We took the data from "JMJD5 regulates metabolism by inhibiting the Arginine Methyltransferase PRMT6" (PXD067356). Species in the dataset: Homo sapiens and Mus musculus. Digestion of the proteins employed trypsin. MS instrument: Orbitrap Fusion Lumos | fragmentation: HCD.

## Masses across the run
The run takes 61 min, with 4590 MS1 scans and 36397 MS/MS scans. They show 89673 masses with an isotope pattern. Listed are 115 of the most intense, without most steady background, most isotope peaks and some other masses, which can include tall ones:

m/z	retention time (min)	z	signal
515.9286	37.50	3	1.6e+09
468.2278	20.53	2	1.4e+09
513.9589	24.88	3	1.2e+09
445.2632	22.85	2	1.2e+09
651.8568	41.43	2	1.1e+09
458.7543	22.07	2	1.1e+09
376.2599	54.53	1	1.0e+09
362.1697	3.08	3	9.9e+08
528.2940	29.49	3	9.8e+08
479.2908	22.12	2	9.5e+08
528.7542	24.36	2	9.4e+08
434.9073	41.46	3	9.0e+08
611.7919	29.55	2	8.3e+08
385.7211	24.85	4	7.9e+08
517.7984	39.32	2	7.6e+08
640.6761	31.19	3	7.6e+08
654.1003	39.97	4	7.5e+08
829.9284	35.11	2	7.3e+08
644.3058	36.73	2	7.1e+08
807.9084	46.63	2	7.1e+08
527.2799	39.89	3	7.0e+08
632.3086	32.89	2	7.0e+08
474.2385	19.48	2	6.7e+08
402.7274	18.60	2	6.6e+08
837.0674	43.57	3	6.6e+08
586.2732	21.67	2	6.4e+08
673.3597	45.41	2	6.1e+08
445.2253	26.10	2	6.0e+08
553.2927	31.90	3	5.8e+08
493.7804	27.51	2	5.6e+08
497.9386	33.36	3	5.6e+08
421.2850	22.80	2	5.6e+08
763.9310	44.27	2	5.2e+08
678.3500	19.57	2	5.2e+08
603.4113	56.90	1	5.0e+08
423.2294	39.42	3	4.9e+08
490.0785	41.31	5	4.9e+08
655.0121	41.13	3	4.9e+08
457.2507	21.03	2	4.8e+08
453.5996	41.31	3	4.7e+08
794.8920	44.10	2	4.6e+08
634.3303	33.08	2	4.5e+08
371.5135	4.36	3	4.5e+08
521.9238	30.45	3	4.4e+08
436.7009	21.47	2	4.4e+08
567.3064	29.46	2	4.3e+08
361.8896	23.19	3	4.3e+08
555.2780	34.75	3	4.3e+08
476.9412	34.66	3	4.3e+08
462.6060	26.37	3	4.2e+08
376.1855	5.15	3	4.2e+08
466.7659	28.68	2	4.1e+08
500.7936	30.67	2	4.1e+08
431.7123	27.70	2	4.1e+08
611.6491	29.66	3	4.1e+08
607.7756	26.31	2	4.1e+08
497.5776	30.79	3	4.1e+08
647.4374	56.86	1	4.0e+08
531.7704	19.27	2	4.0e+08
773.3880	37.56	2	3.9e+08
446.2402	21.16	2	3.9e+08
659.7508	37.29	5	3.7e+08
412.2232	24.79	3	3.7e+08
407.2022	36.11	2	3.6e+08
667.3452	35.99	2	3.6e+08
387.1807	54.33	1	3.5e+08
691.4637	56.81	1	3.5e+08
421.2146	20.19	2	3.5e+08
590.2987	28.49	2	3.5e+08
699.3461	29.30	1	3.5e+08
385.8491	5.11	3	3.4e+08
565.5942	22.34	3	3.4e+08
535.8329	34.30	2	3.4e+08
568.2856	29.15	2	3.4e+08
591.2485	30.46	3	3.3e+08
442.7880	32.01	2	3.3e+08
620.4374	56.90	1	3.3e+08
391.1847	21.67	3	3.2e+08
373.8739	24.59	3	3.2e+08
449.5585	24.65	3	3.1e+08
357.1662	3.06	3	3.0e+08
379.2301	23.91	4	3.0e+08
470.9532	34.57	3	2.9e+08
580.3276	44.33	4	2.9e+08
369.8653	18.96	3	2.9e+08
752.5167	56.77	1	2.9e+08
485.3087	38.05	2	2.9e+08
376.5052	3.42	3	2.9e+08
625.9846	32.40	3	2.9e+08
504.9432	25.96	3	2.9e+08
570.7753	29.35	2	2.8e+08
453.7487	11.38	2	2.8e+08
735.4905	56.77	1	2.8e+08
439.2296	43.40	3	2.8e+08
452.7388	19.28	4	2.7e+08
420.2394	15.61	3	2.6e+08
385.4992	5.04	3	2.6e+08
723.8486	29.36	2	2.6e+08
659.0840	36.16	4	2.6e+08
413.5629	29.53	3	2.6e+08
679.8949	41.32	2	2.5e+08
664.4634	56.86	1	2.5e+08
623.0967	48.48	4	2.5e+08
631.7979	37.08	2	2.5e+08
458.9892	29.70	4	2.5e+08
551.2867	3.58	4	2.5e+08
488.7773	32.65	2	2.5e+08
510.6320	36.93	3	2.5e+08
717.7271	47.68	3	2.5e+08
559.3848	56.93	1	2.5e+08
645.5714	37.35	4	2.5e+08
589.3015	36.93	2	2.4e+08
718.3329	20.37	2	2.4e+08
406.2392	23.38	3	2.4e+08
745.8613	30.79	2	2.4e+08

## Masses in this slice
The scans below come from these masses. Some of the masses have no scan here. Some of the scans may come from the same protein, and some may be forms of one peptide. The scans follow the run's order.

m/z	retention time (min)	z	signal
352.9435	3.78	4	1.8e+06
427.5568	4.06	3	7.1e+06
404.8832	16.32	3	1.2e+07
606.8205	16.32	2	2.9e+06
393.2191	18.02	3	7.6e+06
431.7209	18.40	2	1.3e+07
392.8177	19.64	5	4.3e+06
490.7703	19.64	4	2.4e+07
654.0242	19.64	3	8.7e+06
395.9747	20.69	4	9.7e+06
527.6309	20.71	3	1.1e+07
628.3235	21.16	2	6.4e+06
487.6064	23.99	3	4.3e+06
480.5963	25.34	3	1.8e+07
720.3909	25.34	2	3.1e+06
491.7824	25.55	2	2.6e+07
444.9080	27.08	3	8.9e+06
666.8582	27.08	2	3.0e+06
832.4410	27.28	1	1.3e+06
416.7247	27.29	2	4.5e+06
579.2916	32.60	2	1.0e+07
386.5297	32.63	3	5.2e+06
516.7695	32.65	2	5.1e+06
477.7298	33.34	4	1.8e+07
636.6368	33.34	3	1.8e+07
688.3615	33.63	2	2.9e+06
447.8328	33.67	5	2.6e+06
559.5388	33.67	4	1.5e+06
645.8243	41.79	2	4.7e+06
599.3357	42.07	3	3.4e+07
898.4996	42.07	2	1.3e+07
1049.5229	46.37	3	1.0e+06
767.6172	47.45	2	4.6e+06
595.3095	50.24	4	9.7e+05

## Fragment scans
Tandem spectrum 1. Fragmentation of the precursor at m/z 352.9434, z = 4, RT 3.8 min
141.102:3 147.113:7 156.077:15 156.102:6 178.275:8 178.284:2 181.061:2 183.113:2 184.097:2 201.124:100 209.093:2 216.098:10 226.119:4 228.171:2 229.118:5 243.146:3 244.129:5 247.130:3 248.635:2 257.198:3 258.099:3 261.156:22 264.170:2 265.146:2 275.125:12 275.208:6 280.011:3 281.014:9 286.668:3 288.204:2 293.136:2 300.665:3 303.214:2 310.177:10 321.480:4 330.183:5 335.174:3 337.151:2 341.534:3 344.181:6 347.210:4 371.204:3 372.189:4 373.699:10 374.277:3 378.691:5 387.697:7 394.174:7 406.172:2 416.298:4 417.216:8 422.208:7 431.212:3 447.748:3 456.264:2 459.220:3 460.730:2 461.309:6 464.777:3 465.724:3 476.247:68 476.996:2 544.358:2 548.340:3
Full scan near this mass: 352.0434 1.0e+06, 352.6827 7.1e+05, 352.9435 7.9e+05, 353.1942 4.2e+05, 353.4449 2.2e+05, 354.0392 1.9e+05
Best candidate: RRESASSSSSVKK
Certainty: very likely, 90%
Matched peaks:
ion	m/z
b7++	387.697
y1	147.113
b8-H2O++	422.208
y2	275.208
y4	461.309
b6++	344.181
b7-H2O++	378.691
b5++	300.665
y5	548.340
b8++	431.212
b9-H2O++	465.724
y2-H2O	257.198
b6-H2O++	335.174
y3	374.277
b4++	265.146

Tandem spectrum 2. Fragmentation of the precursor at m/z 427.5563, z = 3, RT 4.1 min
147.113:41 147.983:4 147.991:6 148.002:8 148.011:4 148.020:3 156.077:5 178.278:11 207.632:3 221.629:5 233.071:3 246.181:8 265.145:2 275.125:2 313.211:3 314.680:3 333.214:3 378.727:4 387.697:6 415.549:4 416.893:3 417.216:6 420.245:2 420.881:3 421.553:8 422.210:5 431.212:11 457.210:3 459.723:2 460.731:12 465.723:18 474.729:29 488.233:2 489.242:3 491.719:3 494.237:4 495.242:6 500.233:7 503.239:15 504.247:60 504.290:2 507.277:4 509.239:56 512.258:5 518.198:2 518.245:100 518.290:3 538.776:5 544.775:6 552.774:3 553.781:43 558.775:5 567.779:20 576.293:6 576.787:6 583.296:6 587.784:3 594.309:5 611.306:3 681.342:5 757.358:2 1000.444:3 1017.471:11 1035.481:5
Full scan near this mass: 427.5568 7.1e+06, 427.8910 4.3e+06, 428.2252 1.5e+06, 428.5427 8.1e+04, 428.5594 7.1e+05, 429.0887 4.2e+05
Compared with scan 1, the neutral mass is about 128.10 Da lighter. Recurring here: that scan's b4++, b7++, b8++ and y1. Moved by the same mass: scan 1's y3 to 246.181 (y2 here), y4 to 333.214 (y3 here), y5 to 420.245 (y4 here).
Best candidate: RRESASSSSSVK
Certainty: near certain, 99%
Matched peaks:
ion	m/z
b10++	518.245
b10-H2O++	509.239
y11-H2O++	553.781
y1	147.113
b9++	474.729
b11++	567.779
b9-H2O++	465.723
b8++	431.212
b10-H2O	1017.471
y2	246.181
prec-H2O+++	421.553
y6-H2O	576.293
b7++	387.697
b5-NH3	583.296
b8-H2O++	422.210
b4-NH3	512.258
b11-H2O++	558.775
b10	1035.481
y7	681.342
y6	594.309
b3++	221.629
y5	507.277
b2	313.211
y3	333.214
b7-NH3	757.358
y4	420.245
b4++	265.145

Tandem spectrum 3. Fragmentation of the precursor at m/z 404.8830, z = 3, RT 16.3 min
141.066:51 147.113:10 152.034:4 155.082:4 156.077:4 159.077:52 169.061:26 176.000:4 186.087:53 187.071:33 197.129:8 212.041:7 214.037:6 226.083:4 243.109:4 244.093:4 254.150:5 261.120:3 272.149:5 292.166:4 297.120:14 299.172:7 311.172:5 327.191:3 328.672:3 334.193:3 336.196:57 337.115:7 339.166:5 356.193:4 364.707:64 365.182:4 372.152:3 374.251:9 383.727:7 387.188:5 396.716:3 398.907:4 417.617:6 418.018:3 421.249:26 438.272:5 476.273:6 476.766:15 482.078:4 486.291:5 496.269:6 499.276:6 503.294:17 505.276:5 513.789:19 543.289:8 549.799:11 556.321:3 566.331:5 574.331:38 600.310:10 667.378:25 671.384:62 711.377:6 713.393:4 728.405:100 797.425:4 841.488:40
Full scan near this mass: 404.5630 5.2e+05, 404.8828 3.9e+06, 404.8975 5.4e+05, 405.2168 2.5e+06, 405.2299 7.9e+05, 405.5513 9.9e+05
Best candidate: GEGQLGPAERAK
Certainty: near certain, 99%
Matched peaks:
ion	m/z
y7	728.405
y7++	364.707
y6	671.384
y6++	336.196
internal GQ	186.087
a2	159.077
y8	841.488
y5	574.331
b2	187.071
b2-H2O	169.061
y8++	421.249
y10++	513.789
y4	503.294
y9-NH3++	476.766
y1	147.113
y3	374.251
internal GQL	299.172
y9-H2O++	476.273
y7-NH3	711.377
y10-NH3++	505.276
internal GP	155.082
b3	244.093
b3-H2O	226.083
y7-NH3++	356.193
y5-H2O	556.321
b4	372.152
y6-H2O++	327.191

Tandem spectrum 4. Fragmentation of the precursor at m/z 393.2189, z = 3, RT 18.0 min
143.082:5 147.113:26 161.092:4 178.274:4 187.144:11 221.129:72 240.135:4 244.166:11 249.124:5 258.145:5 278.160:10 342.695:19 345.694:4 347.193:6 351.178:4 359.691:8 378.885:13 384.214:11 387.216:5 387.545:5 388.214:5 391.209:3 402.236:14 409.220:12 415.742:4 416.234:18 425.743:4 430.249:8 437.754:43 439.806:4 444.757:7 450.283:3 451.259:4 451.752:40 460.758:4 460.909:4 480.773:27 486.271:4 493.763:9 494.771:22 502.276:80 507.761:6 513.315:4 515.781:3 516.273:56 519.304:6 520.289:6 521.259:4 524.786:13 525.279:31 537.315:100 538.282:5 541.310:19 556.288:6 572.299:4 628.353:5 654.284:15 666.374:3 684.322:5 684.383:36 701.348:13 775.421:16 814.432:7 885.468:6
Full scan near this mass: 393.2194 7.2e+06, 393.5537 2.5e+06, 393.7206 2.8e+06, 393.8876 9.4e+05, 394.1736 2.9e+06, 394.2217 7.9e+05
Best candidate: (+43.01)-QRARYLAEK
Certainty: likely, 70%
Matched peaks:
ion	m/z
b8++	516.273
b7++	451.752
y1	147.113
b6++	416.234
b5-NH3	701.348
b4++	278.160
b5++	359.691
b6-NH3	814.432
b7-NH3	885.468
y3	347.193
b8-NH3++	507.761
y2-H2O	258.145
prec-NH3+++	387.545
prec-H2O+++	387.216
b4-NH3	538.282
b5-NH3++	351.178
y7++	425.743
internal ARY	391.209

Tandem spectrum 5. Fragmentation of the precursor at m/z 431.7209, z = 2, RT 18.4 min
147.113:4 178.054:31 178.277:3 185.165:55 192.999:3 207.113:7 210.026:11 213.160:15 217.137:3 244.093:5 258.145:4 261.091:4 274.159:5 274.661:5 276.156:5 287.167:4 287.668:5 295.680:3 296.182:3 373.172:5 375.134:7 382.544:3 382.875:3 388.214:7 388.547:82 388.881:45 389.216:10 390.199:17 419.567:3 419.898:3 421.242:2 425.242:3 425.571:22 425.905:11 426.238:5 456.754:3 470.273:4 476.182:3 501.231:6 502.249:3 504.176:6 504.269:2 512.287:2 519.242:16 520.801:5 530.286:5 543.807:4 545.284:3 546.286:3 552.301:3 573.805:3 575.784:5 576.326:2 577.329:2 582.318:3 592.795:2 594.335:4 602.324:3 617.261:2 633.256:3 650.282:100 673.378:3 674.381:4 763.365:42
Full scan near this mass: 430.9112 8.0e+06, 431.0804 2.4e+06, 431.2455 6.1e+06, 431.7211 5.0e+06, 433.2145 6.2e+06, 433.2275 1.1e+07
Best candidate: VLMENEK
Certainty: near certain, 99%
Matched peaks:
ion	m/z
y5	650.282
a2	185.165
y6	763.365
y3	390.199
y4	519.242
b2	213.160
internal MEN	375.134
y4-H2O	501.231
internal MENE	504.176
y2	276.156
y3-NH3	373.172
internal EN	244.093
internal ME	261.091
y2-H2O	258.145
y1	147.113
y5-NH3	633.256

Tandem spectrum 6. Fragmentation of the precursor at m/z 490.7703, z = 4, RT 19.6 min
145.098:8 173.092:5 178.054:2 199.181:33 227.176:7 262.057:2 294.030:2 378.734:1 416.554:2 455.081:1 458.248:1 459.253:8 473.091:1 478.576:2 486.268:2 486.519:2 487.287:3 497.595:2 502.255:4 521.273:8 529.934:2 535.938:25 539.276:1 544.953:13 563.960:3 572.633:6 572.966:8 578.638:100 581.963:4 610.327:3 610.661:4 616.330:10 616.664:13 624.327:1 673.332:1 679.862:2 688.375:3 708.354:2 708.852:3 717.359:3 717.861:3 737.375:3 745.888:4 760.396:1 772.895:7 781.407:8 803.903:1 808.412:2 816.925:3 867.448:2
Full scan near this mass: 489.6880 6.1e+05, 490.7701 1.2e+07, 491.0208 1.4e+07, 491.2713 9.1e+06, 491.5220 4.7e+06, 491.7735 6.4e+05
Best candidate: LITAADTTAEQRRTERK
Certainty: very likely, 90%
Matched peaks:
ion	m/z
y15+++	578.638
a2	199.181
y16+++ isotope	616.664
y14+++	544.953
y16+++	616.330
internal TA-CO	145.098
y13+++	521.273
y13++	781.407
y11+++	459.253
y13-NH3++	772.895
b2	227.176
internal TA	173.092
y12++	745.888
y12-NH3++	737.375
y14++	816.925
y11++	688.375
y7++	487.287
y14-NH3++	808.412
prec-NH3++++	486.519
y11-NH3++	679.862
y12+++	497.595
prec-H2O++++	486.268
y15++	867.448

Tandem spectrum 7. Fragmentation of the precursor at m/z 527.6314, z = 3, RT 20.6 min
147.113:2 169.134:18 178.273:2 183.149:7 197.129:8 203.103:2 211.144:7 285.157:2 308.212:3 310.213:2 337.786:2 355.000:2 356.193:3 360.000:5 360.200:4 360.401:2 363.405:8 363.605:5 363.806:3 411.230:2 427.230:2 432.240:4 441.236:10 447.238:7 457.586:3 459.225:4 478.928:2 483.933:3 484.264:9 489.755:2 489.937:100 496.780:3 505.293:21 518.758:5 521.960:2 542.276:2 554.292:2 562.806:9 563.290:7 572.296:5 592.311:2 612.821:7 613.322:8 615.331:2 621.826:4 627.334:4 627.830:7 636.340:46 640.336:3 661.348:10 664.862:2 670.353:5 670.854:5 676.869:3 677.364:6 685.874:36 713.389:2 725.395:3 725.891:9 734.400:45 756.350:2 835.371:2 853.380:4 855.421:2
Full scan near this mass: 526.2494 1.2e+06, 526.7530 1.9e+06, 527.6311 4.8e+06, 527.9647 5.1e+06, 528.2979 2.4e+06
Best candidate: IPVFDAGHERRRK
Certainty: near certain, 99%
Matched peaks:
ion	m/z
y12+++	489.937
y10++	636.340
y12++	734.400
y11++	685.874
y8++	505.293
internal PV-CO	169.134
y12-NH3++	725.891
y9++	562.806
internal PV	197.129
b2	211.144
y10-NH3++	627.830
a2	183.149
y11-NH3++	677.364
internal PVFD	459.225
y10-H2O++	627.334
y8-NH3++	496.780
y12-H2O++	725.395
y11-H2O++	676.869
y11+++	457.586
y4++	308.212
prec-NH3+++	521.960
y1	147.113
b3	310.213

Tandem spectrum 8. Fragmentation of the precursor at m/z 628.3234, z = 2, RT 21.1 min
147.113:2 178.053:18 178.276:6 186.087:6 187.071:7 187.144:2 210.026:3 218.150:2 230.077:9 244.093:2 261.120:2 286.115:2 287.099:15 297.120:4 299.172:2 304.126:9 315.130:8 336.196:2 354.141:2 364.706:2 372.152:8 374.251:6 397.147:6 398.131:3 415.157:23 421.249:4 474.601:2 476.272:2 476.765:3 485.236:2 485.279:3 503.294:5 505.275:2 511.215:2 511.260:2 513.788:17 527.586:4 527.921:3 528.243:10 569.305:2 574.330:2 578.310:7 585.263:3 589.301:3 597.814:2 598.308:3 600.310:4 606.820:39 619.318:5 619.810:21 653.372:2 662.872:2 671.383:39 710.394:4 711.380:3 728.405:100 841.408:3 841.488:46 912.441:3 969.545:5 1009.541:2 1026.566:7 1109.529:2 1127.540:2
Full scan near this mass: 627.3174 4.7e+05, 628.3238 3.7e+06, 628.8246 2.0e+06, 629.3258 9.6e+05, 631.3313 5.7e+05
Against scan 3, this peptide measures about 43.01 Da heavier. The peaks in common include scan 3's y5, y6, y6++, y7, y7++, y8, y8++ and y10++. Moved by the same mass: scan 3's b2 to 230.077, b3 to 287.099, b4 to 415.157.
Best candidate: (+43.01)-GEGQLGPAERAK
Certainty: very likely, 85%
Matched peaks:
ion	m/z
y7	728.405
y8	841.488
y6	671.383
b4	415.157
prec-NH3++	619.810
y10++	513.788
b3	287.099
b5	528.243
b2	230.077
internal EGQ	315.130
y11++	578.310
y10	1026.566
internal EG	187.071
y3	374.251
internal GQ	186.087
b4-H2O	397.147
y9	969.545
prec-H2O++	619.318
y4	503.294
y8++	421.249
internal EGQ-H2O	297.120
y7-H2O	710.394
y7-NH3	711.380
b4-NH3	398.131
b6	585.263
y9-NH3++	476.765
y9++	485.279
y5	574.330
y10-NH3++	505.275
b5-NH3	511.215
b11	1109.529
y1	147.113
y6-H2O	653.372
y9-H2O++	476.272
y7++	364.706
y2	218.150
y6++	336.196
internal GQL	299.172
y11-H2O++	569.305
y10-NH3	1009.541

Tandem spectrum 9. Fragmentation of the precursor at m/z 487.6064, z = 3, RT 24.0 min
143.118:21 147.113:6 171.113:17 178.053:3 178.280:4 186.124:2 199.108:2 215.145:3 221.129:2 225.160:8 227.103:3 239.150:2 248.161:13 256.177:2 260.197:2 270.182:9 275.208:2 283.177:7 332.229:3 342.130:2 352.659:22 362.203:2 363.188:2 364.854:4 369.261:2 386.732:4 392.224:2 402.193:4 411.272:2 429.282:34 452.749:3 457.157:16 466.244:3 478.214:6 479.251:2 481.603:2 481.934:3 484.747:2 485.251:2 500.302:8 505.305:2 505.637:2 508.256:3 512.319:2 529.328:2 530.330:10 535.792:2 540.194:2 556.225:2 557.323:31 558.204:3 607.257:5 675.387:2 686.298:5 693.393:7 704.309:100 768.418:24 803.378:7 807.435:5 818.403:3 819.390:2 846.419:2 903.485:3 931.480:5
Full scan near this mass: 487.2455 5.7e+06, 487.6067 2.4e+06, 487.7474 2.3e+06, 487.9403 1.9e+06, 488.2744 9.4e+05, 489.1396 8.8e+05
Best candidate: VRIMGPNYTPGKK
Certainty: near certain, 99%
Matched peaks:
ion	m/z
y4	429.282
b5	557.323
b7	768.418
y5	530.330
b4	500.302
internal PGK	283.177
y6	693.393
y1	147.113
b8	931.480
y7	807.435
y10+++	364.854
a8	903.485
prec-NH3+++	481.934
b8++	466.244
b9-NH3++	508.256
y4++	215.145
y8++	452.749
y3	332.229
a5	529.328
y2	275.208
b2	256.177
y5-H2O	512.319
b2-NH3	239.150
y4-H2O	411.272
b3	369.261
y6-H2O	675.387
prec-H2O+++	481.603
Further peaks fit a co-eluting peptide: GLVPEDDTK (2+), giving b2 171.113, y2 248.161, b3 270.182, y3 363.188, y4 478.214, y5 607.257, y6 704.309, y7 803.378

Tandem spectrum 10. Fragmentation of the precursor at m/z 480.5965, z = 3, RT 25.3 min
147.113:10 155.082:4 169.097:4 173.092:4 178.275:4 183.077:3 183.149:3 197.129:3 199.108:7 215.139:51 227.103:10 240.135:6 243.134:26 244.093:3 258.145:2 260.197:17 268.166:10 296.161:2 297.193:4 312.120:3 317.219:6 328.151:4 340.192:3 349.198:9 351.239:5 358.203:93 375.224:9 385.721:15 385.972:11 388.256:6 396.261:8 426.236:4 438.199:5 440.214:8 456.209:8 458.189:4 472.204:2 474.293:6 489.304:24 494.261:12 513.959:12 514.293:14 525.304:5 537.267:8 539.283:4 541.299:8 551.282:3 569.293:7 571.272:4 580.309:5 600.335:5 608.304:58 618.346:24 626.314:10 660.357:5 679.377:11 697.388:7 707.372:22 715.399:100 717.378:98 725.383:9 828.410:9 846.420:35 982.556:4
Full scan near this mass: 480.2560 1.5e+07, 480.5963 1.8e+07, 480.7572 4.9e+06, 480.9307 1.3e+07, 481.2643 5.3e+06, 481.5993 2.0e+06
Best candidate: EAEKPAVPETAGIK
Certainty: near certain, 99%
Matched peaks:
ion	m/z
y7	715.399
y7++	358.203
b6-H2O	608.304
y6	618.346
y5	489.304
b7-H2O	707.372
y2	260.197
internal PAVPE	494.261
y1	147.113
b6	626.314
internal PAV	268.166
internal PE	227.103
y7-H2O++	349.198
b7	725.383
internal KPAV	396.261
b4-H2O	440.214
internal PETAG	456.209
b5-H2O	537.267
y7-H2O	697.388
internal PETAGI	569.293
internal PE-CO	199.108
y3	317.219
internal EK-H2O	240.135
y4	388.256
y6-H2O	600.335
a2	173.092
internal PET	328.151
internal PA	169.097
y10	982.556
internal AEKP	426.236
internal KPA	297.193
b3-H2O	312.120
b2-H2O	183.077
internal VP	197.129
internal EK	258.145
Further peaks fit a co-eluting peptide: LEGGEVDLK (2+), giving b2 243.134, y3 375.224, y4 474.293, y6 660.357, y7 717.378, y8 846.420

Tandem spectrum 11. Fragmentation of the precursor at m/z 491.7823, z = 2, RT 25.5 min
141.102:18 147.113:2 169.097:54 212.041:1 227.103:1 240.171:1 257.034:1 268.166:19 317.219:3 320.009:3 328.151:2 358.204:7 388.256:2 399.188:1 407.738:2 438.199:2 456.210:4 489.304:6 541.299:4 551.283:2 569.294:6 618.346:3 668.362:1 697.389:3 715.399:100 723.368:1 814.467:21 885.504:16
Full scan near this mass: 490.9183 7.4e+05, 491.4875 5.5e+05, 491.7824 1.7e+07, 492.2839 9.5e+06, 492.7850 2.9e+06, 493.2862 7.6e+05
Compared with scan 10, the neutral mass is about 457.22 Da lighter. Shared peaks include that scan's y1, y3, y4, y5, y6, y7 and y7++. Moved by the same mass: that scan's b6 to 169.097 (b2 here), b7 to 268.166 (b3 here).
Best candidate: PAVPETAGIK
Certainty: near certain, 99%
Matched peaks:
ion	m/z
y7	715.399
b2	169.097
y8	814.467
b3	268.166
a2	141.102
y9	885.504
y7++	358.204
y5	489.304
internal PETAGI	569.294
internal PETAG	456.210
y6	618.346
y3	317.219
y7-H2O	697.389
y4	388.256
y1	147.113
y8++	407.738
internal PET	328.151
internal PE	227.103
internal PETA	399.188
a3	240.171
b8	723.368

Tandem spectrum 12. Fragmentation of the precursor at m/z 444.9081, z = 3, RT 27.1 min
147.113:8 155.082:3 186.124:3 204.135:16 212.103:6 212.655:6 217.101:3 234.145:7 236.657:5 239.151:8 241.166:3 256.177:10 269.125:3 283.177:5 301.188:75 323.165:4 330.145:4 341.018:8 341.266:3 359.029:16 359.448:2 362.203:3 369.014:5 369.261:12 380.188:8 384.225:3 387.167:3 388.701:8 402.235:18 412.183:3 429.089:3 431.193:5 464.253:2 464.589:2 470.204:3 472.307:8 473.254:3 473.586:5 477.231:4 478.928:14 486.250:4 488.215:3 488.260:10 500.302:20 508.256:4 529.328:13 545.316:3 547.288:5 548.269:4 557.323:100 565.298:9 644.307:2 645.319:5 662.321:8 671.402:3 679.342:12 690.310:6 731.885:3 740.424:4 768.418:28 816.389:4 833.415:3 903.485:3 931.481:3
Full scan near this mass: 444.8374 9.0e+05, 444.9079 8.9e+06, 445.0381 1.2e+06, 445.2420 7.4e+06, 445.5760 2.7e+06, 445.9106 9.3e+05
Compared with scan 9, the neutral mass is about 128.09 Da lighter. Recurring here: scan 9's b2, b3, b4, b5, b7, b8 and y1. Shifted by that mass: scan 9's y3 to 204.135 (y2 here), y4 to 301.188 (y3 here), y5 to 402.235 (y4 here), y6 to 565.298 (y5 here), y7 to 679.342 (y6 here).
Best candidate: VRIMGPNYTPGK
Certainty: near certain, 99%
Matched peaks:
ion	m/z
b5	557.323
y3	301.188
b7	768.418
b4	500.302
y4	402.235
y2	204.135
a5	529.328
y6	679.342
b3	369.261
b2	256.177
y5	565.298
y1	147.113
y7-NH3++	380.188
b2-NH3	239.151
y7++	388.701
y6-NH3	662.321
a4	472.307
internal PN	212.103
y3-H2O	283.177
y5-H2O	547.288
y5-NH3	548.269
b9-NH3++	508.256
a7	740.424
y8-NH3	816.389
a3	341.266
internal GPN	269.125
b8	931.481
y4-H2O	384.225
y2-H2O	186.124
internal GP	155.082
a8	903.485
y8	833.415

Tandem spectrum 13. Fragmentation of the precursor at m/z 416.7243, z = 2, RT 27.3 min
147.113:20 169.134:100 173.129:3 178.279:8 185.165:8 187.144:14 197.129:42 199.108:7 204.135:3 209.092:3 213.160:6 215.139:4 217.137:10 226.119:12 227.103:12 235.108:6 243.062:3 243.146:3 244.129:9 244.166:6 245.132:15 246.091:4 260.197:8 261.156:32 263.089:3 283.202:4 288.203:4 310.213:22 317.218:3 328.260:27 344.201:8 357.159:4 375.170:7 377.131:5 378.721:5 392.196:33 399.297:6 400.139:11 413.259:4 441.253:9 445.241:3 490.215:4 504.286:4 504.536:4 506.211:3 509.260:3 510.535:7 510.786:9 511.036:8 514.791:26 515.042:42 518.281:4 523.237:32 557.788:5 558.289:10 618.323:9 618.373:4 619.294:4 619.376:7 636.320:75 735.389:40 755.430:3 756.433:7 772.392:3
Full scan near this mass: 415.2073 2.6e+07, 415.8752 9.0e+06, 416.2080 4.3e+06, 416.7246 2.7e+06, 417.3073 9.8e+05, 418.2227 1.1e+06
Best candidate: PVLMMNK
Certainty: near certain, 99%
Matched peaks:
ion	m/z
a2	169.134
y5	636.320
b2	197.129
y6	735.389
y3	392.196
y4	523.237
y2	261.156
b3	310.213
y1	147.113
internal LM	245.132
internal LM-CO	217.137
y2-NH3	244.129
b4	441.253
internal VL-CO	185.165
internal VLM	344.201
y3-NH3	375.170
internal VL	213.160
internal MMN	377.131
internal MN	246.091
a4	413.259
y5-NH3	619.294
internal LMMN	490.215
y4-NH3	506.211
internal MM	263.089
y2-H2O	243.146

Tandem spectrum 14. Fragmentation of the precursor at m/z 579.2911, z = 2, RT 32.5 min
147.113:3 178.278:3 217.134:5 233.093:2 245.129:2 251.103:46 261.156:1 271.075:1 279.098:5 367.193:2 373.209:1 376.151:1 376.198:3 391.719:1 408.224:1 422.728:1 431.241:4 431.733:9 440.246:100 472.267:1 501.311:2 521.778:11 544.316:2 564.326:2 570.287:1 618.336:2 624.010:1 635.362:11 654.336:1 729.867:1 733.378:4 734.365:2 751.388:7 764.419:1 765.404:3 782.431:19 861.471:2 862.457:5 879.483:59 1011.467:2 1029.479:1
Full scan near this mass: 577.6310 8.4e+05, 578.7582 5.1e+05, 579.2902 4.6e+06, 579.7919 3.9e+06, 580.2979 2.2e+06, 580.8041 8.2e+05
Best candidate: DYPFARFNK
Certainty: near certain, 99%
Matched peaks:
ion	m/z
y7++	440.246
y7	879.483
a2	251.103
y6	782.431
y5	635.362
y8++	521.778
y7-NH3++	431.733
internal PF-CO	217.134
b2	279.098
y7-NH3	862.457
internal PFARFN	733.378
y6-NH3	765.404
y1	147.113
b8	1011.467
internal PF	245.129
y5-NH3	618.336
y4	564.326
prec-H2O++	570.287
b3	376.151
internal PFAR	472.267
y6++	391.719
y2	261.156
y3	408.224

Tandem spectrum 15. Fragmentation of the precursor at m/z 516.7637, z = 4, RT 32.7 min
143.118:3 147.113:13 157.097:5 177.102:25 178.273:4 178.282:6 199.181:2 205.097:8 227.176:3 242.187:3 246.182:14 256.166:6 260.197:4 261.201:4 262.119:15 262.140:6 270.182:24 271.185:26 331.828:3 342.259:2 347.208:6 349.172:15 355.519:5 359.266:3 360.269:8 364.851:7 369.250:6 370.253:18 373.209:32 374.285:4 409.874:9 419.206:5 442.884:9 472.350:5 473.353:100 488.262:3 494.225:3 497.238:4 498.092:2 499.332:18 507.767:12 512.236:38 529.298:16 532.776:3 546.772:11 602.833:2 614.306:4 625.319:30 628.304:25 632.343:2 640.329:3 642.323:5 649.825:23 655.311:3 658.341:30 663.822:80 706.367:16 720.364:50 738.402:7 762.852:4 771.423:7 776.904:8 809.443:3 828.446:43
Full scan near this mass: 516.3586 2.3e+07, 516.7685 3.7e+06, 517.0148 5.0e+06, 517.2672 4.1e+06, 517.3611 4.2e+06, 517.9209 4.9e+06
Best candidate: RPEGMHREVYALLYSDK
Certainty: near certain, 99%
Matched peaks:
ion	m/z
b11++	663.822
b12++	720.364
y4	512.236
y5	625.319
b10++	628.304
y3	349.172
y1	147.113
b9++	546.772
b11+++	442.884
b13++	776.904
b9+++	364.851
y6	738.402
y2	262.140
b10+++	419.206
b8++	497.238
y4-H2O	494.225
b8+++	331.828
y7	809.443
b11-NH3++	655.311
Further peaks fit a co-eluting peptide: GFGLEGVPEK (2+), giving b2 205.097, b3 262.119, y3 373.209, y5 529.298, y6 658.341, y7 771.423, y8 828.446

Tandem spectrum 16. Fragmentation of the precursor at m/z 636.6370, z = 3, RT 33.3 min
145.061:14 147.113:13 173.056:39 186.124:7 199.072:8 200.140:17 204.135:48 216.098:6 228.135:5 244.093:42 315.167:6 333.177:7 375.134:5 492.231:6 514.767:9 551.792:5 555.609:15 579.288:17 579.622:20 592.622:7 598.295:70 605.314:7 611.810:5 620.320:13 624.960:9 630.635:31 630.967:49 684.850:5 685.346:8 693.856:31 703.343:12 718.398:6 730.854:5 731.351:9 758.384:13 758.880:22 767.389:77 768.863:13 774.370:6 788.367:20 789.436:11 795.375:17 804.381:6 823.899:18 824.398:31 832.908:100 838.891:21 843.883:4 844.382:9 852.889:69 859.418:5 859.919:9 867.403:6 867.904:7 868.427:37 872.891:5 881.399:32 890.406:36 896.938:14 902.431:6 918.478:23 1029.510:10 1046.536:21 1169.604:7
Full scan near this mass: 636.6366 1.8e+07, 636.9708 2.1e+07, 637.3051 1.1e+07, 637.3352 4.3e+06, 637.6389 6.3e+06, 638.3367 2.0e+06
Best candidate: DGAMFFHWRRAAEEGK
Certainty: near certain, 99%
Matched peaks:
ion	m/z
y13++	832.908
y12++	767.389
y15+++	598.295
b14++	852.889
prec-NH3+++	630.967
y2	204.135
b3	244.093
b2	173.056
y14++	868.427
b15++	881.399
prec-H2O+++	630.635
y13-NH3++	824.398
y11++	693.856
y12-NH3++	758.880
b13++	788.367
y14+++ isotope	579.622
y13-H2O++	823.899
y14+++	579.288
y13+++	555.609
y15++	896.938
a2	145.061
y10++	620.320
y1	147.113
y12-H2O++	758.384
b14-NH3++	844.382
y14-NH3++	859.919
y11-NH3++	685.346
y2-H2O	186.124
y3	333.177
a3	216.098
y3-H2O	315.167
b4	375.134
b15-NH3++	872.891
y9++	551.792
y10-NH3++	611.810
y11-H2O++	684.850
y14-H2O++	859.418
b14-H2O++	843.883
Further peaks fit a co-eluting peptide: NLQEALIDTEK (2+), giving b2 228.135, y4 492.231, y5 605.314, y6 718.398, y7 789.436, y8 918.478, y9 1046.536

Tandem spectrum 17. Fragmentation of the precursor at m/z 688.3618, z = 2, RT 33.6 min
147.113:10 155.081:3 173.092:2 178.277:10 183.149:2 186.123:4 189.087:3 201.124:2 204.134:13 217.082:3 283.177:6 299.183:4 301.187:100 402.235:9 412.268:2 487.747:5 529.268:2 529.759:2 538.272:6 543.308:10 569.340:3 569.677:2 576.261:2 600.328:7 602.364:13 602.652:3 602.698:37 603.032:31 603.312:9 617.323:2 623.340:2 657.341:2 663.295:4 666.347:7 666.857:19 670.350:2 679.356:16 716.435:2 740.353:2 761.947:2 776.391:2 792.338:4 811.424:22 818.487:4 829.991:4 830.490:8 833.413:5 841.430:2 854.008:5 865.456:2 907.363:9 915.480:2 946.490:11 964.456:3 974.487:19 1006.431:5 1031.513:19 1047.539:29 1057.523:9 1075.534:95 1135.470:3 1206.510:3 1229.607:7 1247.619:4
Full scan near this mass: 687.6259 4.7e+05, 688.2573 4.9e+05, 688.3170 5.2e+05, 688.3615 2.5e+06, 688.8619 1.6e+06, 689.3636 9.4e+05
Compared with scan 12, the neutral mass is about 43.01 Da heavier. The peaks in common include that scan's y1, y2, y3, y4 and y8. Moved by the same mass: that scan's b2 to 299.183, b3 to 412.268, b4 to 543.308, b5 to 600.328, b7 to 811.424.
Best candidate: (+43.01)-VRIMGPNYTPGK
Certainty: likely, 75%
Matched peaks:
ion	m/z
y3	301.187
b9	1075.534
a9	1047.539
b7	811.424
b8	974.487
prec-H2O++	679.356
y2	204.134
a8	946.490
b4	543.308
y1	147.113
y4	402.235
b9-H2O	1057.523
b11	1229.607
b5	600.328
y3-H2O	283.177
b9++	538.272
y8	833.413
b8++	487.747
b2	299.183
y2-H2O	186.123
internal GP	155.081
y9	964.456
y7	776.391
b3	412.268
b9-H2O++	529.268
b9-NH3++	529.759
y11++	617.323

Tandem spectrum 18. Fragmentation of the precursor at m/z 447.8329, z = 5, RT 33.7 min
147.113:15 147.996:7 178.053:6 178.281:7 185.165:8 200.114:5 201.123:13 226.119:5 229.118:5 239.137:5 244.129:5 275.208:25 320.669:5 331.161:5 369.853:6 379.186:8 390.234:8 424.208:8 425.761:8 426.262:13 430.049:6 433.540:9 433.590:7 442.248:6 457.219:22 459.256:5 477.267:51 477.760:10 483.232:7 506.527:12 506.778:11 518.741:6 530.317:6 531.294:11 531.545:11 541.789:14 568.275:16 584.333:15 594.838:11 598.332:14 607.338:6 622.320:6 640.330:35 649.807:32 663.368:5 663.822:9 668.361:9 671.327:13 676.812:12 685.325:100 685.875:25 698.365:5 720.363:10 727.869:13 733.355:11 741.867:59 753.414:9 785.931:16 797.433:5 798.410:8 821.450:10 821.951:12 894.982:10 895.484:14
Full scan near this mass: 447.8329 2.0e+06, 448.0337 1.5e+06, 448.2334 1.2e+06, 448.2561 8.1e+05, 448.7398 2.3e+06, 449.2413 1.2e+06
Best candidate: (+43.01)-RPEGMHREVYALLYSDKK
Certainty: very likely, 85%
Matched peaks:
ion	m/z
b11++	685.325
b12++	741.867
y4	477.267
y5	640.330
b10++	649.807
y2	275.208
b11+++	457.219
b9++	568.275
y1	147.113
internal EV-CO	201.123
b11-NH3++	676.812
b12-NH3++	733.355
y6	753.414
b10+++	433.540
b13++	798.410
b9+++	379.186
y3	390.234
b4	483.232
b8++	518.741
y5-H2O	622.320
y4-H2O	459.256
y5++	320.669
internal DK	244.129
y4++	239.137
internal SDK	331.161
internal EV	229.118
b1	200.114

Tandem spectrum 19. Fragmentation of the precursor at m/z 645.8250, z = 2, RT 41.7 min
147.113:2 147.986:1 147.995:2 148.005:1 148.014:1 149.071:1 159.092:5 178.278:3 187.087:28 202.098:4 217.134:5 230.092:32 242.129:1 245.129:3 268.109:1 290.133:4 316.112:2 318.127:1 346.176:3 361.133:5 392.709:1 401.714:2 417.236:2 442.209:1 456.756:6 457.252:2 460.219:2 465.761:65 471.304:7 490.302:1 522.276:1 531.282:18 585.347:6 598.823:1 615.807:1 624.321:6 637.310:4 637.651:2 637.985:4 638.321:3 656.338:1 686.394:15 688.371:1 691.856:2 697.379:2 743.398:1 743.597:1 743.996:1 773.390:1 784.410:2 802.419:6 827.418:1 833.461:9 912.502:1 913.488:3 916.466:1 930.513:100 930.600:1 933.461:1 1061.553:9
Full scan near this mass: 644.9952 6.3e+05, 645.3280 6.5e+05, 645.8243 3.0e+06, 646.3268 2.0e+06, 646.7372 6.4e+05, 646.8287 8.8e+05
Best candidate: (+43.01)-WMPFTNPARK
Certainty: likely, 80%
Matched peaks:
ion	m/z
y8	930.513
y8++	465.761
b1	230.092
y9++	531.282
y6	686.394
y7	833.461
y9	1061.553
y4	471.304
y8-H2O++	456.756
y5	585.347
W immonium	159.092
b2	361.133
internal PF-CO	217.134
a1	202.098
prec-NH3++	637.310
internal PF	245.129
y8-NH3	913.488
internal PFT	346.176
y8-NH3++	457.252
y1	147.113
y7++	417.236
internal PFTN	460.219
y8-H2O	912.502
y9-H2O++	522.276

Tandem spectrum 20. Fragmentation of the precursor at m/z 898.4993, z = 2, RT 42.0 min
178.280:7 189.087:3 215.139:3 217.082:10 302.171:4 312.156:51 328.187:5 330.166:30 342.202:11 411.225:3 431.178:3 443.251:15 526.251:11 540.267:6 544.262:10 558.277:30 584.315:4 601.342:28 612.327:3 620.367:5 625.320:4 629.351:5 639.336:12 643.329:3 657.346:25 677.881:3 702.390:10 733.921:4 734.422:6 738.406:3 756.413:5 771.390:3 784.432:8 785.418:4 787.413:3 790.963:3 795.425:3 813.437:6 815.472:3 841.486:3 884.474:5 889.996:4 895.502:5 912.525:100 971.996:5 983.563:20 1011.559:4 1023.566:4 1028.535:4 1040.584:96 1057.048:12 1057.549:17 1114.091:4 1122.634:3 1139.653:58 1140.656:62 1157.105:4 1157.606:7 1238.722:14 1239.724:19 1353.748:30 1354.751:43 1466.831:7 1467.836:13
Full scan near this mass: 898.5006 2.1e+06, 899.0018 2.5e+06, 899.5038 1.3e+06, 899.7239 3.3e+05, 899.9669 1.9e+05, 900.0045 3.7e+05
Best candidate: DTIIDVVGAPLTPNSRK
Certainty: near certain, 99%
Matched peaks:
ion	m/z
y8	912.525
y10	1040.584
y11 isotope	1140.656
y11	1139.653
b3-H2O	312.156
y13 isotope	1354.751
y13	1353.748
b5	558.277
b3	330.166
y5	601.342
b6	657.346
y9	983.563
y12 isotope	1239.724
b4	443.251
y12	1238.722
b6-H2O	639.336
internal IID	342.202
b2	217.082
y6	702.390
y14	1466.831
y14++ isotope	734.422
b8	813.437
b5-H2O	540.267
internal IDV	328.187
b7	756.413
y8-NH3	895.502
a6	629.351
b9	884.474
y10-NH3	1023.566
y14++	733.921
y5-NH3	584.315
a3	302.171
b7-H2O	738.406
a2	189.087
internal TI	215.139
y11-NH3	1122.634
y7	815.472
b8-H2O	795.425

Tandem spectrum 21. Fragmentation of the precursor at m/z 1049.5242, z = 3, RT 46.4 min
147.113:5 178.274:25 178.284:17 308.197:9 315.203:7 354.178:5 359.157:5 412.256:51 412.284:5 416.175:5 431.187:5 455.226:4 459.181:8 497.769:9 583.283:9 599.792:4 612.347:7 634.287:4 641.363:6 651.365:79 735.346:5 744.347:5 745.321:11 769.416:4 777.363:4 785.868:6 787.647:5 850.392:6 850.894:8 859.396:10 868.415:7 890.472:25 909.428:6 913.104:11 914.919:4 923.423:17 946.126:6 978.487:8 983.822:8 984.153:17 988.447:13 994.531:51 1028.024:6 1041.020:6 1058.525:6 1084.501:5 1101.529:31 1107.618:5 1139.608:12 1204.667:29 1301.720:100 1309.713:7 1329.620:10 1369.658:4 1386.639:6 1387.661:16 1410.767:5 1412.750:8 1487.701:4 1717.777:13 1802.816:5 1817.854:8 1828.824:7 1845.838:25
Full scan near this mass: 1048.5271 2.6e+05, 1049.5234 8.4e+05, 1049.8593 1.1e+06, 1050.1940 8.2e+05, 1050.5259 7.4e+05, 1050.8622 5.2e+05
Best candidate: (+43.01)-FMHPRFELPMGTTEQPPLPQQTQPPAK
Certainty: toss-up, 55%
Matched peaks:
ion	m/z
y12	1301.720
y12++	651.365
y9	994.531
y4	412.256
b8	1101.529
y11	1204.667
b15	1845.838
b15++	923.423
b7	988.447
b14	1717.777
b10	1329.620
b6	859.396
internal PQQTQ	583.283
y9++	497.769
internal PPL	308.197
y13-NH3	1412.750
b14-H2O++ isotope	850.894
a15	1817.854
b3	459.181
b15-NH3	1828.824
y3	315.203
y6	641.363
b13-H2O++	785.868
b11	1386.639
b14-H2O++	850.392
a3	431.187
y1	147.113
b12++	744.347
internal TEQ	359.157
b8-NH3	1084.501
y10	1107.618
internal PQQ	354.178
b12-H2O++	735.346
b15-NH3++	914.919
internal PQQT	455.226
b12	1487.701
b9++	599.792
y7	769.416

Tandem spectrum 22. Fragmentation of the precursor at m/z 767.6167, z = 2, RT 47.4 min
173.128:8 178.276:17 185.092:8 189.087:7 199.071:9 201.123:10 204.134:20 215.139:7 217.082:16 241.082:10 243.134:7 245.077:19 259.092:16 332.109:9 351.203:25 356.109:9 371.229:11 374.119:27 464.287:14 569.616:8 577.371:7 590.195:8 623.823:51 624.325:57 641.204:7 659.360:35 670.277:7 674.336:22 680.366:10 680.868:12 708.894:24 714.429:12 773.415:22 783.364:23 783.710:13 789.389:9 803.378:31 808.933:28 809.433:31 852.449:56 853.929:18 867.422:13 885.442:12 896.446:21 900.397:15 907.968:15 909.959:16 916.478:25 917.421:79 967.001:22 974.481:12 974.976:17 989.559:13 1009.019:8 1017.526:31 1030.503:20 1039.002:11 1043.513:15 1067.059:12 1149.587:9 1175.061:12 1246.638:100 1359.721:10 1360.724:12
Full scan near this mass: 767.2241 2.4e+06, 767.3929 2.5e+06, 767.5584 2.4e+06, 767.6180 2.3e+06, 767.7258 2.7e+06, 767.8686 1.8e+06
Best candidate: no peptide assigned
Part of the spectrum fits: KLESSEENLSSEDEELPC(+57.02)FQHLLFGK (4+), giving y2 204.134, y3 351.203, b3 371.229, y4 464.287, y5 577.371, b6 674.336, y6 714.429, b7 803.378, b8 917.421, y8 989.559, b9 1030.503, y9 1149.587, y10 1246.638, y11 1359.721

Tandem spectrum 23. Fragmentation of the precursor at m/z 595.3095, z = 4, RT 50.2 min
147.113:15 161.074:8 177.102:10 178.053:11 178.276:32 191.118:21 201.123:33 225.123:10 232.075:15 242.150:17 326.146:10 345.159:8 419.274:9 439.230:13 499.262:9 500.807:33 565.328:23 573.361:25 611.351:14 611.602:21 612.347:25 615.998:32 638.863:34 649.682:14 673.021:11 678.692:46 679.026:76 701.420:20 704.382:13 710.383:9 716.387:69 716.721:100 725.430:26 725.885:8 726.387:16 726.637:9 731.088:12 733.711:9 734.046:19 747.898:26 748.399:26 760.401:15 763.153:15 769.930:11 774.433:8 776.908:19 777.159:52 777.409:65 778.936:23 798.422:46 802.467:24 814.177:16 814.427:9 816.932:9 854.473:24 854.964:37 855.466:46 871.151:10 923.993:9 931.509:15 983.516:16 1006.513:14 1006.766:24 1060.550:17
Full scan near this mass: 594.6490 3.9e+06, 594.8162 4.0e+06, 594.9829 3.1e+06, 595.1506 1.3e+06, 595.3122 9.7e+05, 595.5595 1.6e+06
Best candidate: (+43.01)-GMLSTHLTSMFEYLAPPRRK
Certainty: very likely, 85%
Matched peaks:
ion	m/z
y18+++ isotope	716.721
y17+++ isotope	679.026
y18+++	716.387
y17+++	678.692
y13++	798.422
y14++ isotope	855.466
y14++	854.964
y10++	638.863
y8++	500.807
y15+++	615.998
y12++ isotope	748.399
y12++	747.898
y9++	565.328
b2	232.075
y1	147.113
y16+++	649.682
y11++	704.382
internal LSTH	439.230
internal STH	326.146
y7++	419.274
b3	345.159

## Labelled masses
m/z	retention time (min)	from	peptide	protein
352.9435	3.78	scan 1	RRESASSSSSVKK	DMAP1
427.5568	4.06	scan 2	RRESASSSSSVK	DMAP1
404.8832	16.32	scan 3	GEGQLGPAERAK	EEF2
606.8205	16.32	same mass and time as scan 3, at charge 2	GEGQLGPAERAK	EEF2
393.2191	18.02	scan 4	(+43.01)-QRARYLAEK (uncertain)	EEF2, if the peptide is right
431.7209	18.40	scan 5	VLMENEK	CDK9
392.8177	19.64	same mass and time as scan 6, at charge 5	LITAADTTAEQRRTERK	DMAP1
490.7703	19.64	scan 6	LITAADTTAEQRRTERK	DMAP1
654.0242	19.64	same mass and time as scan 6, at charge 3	LITAADTTAEQRRTERK	DMAP1
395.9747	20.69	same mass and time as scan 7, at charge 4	IPVFDAGHERRRK	DMAP1
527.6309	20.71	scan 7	IPVFDAGHERRRK	DMAP1
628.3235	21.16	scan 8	(+43.01)-GEGQLGPAERAK	EEF2
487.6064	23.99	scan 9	VRIMGPNYTPGKK	EEF2
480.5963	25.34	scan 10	EAEKPAVPETAGIK	DMAP1
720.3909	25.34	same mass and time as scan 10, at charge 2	EAEKPAVPETAGIK	DMAP1
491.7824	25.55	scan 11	PAVPETAGIK	DMAP1
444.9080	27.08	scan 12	VRIMGPNYTPGK	EEF2
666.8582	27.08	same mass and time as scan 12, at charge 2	VRIMGPNYTPGK	EEF2
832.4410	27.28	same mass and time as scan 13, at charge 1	PVLMMNK	EEF2
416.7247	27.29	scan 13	PVLMMNK	EEF2
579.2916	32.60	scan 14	DYPFARFNK	DMAP1
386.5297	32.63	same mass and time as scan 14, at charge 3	DYPFARFNK	DMAP1
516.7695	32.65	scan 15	RPEGMHREVYALLYSDK	DMAP1
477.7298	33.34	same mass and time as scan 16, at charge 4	DGAMFFHWRRAAEEGK	DMAP1
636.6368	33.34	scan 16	DGAMFFHWRRAAEEGK	DMAP1
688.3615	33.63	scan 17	(+43.01)-VRIMGPNYTPGK (uncertain)	EEF2, if the peptide is right
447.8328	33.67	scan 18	(+43.01)-RPEGMHREVYALLYSDKK	DMAP1
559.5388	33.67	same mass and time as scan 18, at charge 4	(+43.01)-RPEGMHREVYALLYSDKK	DMAP1
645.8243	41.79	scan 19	(+43.01)-WMPFTNPARK (uncertain)	DMAP1, if the peptide is right
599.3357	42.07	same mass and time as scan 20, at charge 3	DTIIDVVGAPLTPNSRK	DMAP1
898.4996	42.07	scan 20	DTIIDVVGAPLTPNSRK	DMAP1
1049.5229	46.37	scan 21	(+43.01)-FMHPRFELPMGTTEQPPLPQQTQPPAK (uncertain)	CPSF4, if the peptide is right
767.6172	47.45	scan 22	no label	-
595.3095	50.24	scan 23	(+43.01)-GMLSTHLTSMFEYLAPPRRK	CDK9

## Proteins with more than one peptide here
- Scans 1, 2, 6, 7, 10, 11, 14, 15, 16, 18 and 20: 11 peptides of DNA methyltransferase 1-associated protein 1 (DMAP1, Q9NPF5). These scans cover residues 49-66, 107-131, 215-227, 271-287, 298-311 and 434-463 of its 467 residues. Scan 19 may belong here too.
- Scans 3, 8, 9, 12 and 13: 4 peptides of Elongation factor 2 (EEF2, P13639). These scans cover residues 153-159, 240-251 and 427-439 of its 858 residues. Scans 4 and 17 may belong here too.
- Scans 5 and 23: 2 peptides of Cyclin-dependent kinase 9 (CDK9, P50750). These scans cover residues 50-56 and 326-345 of its 372 residues.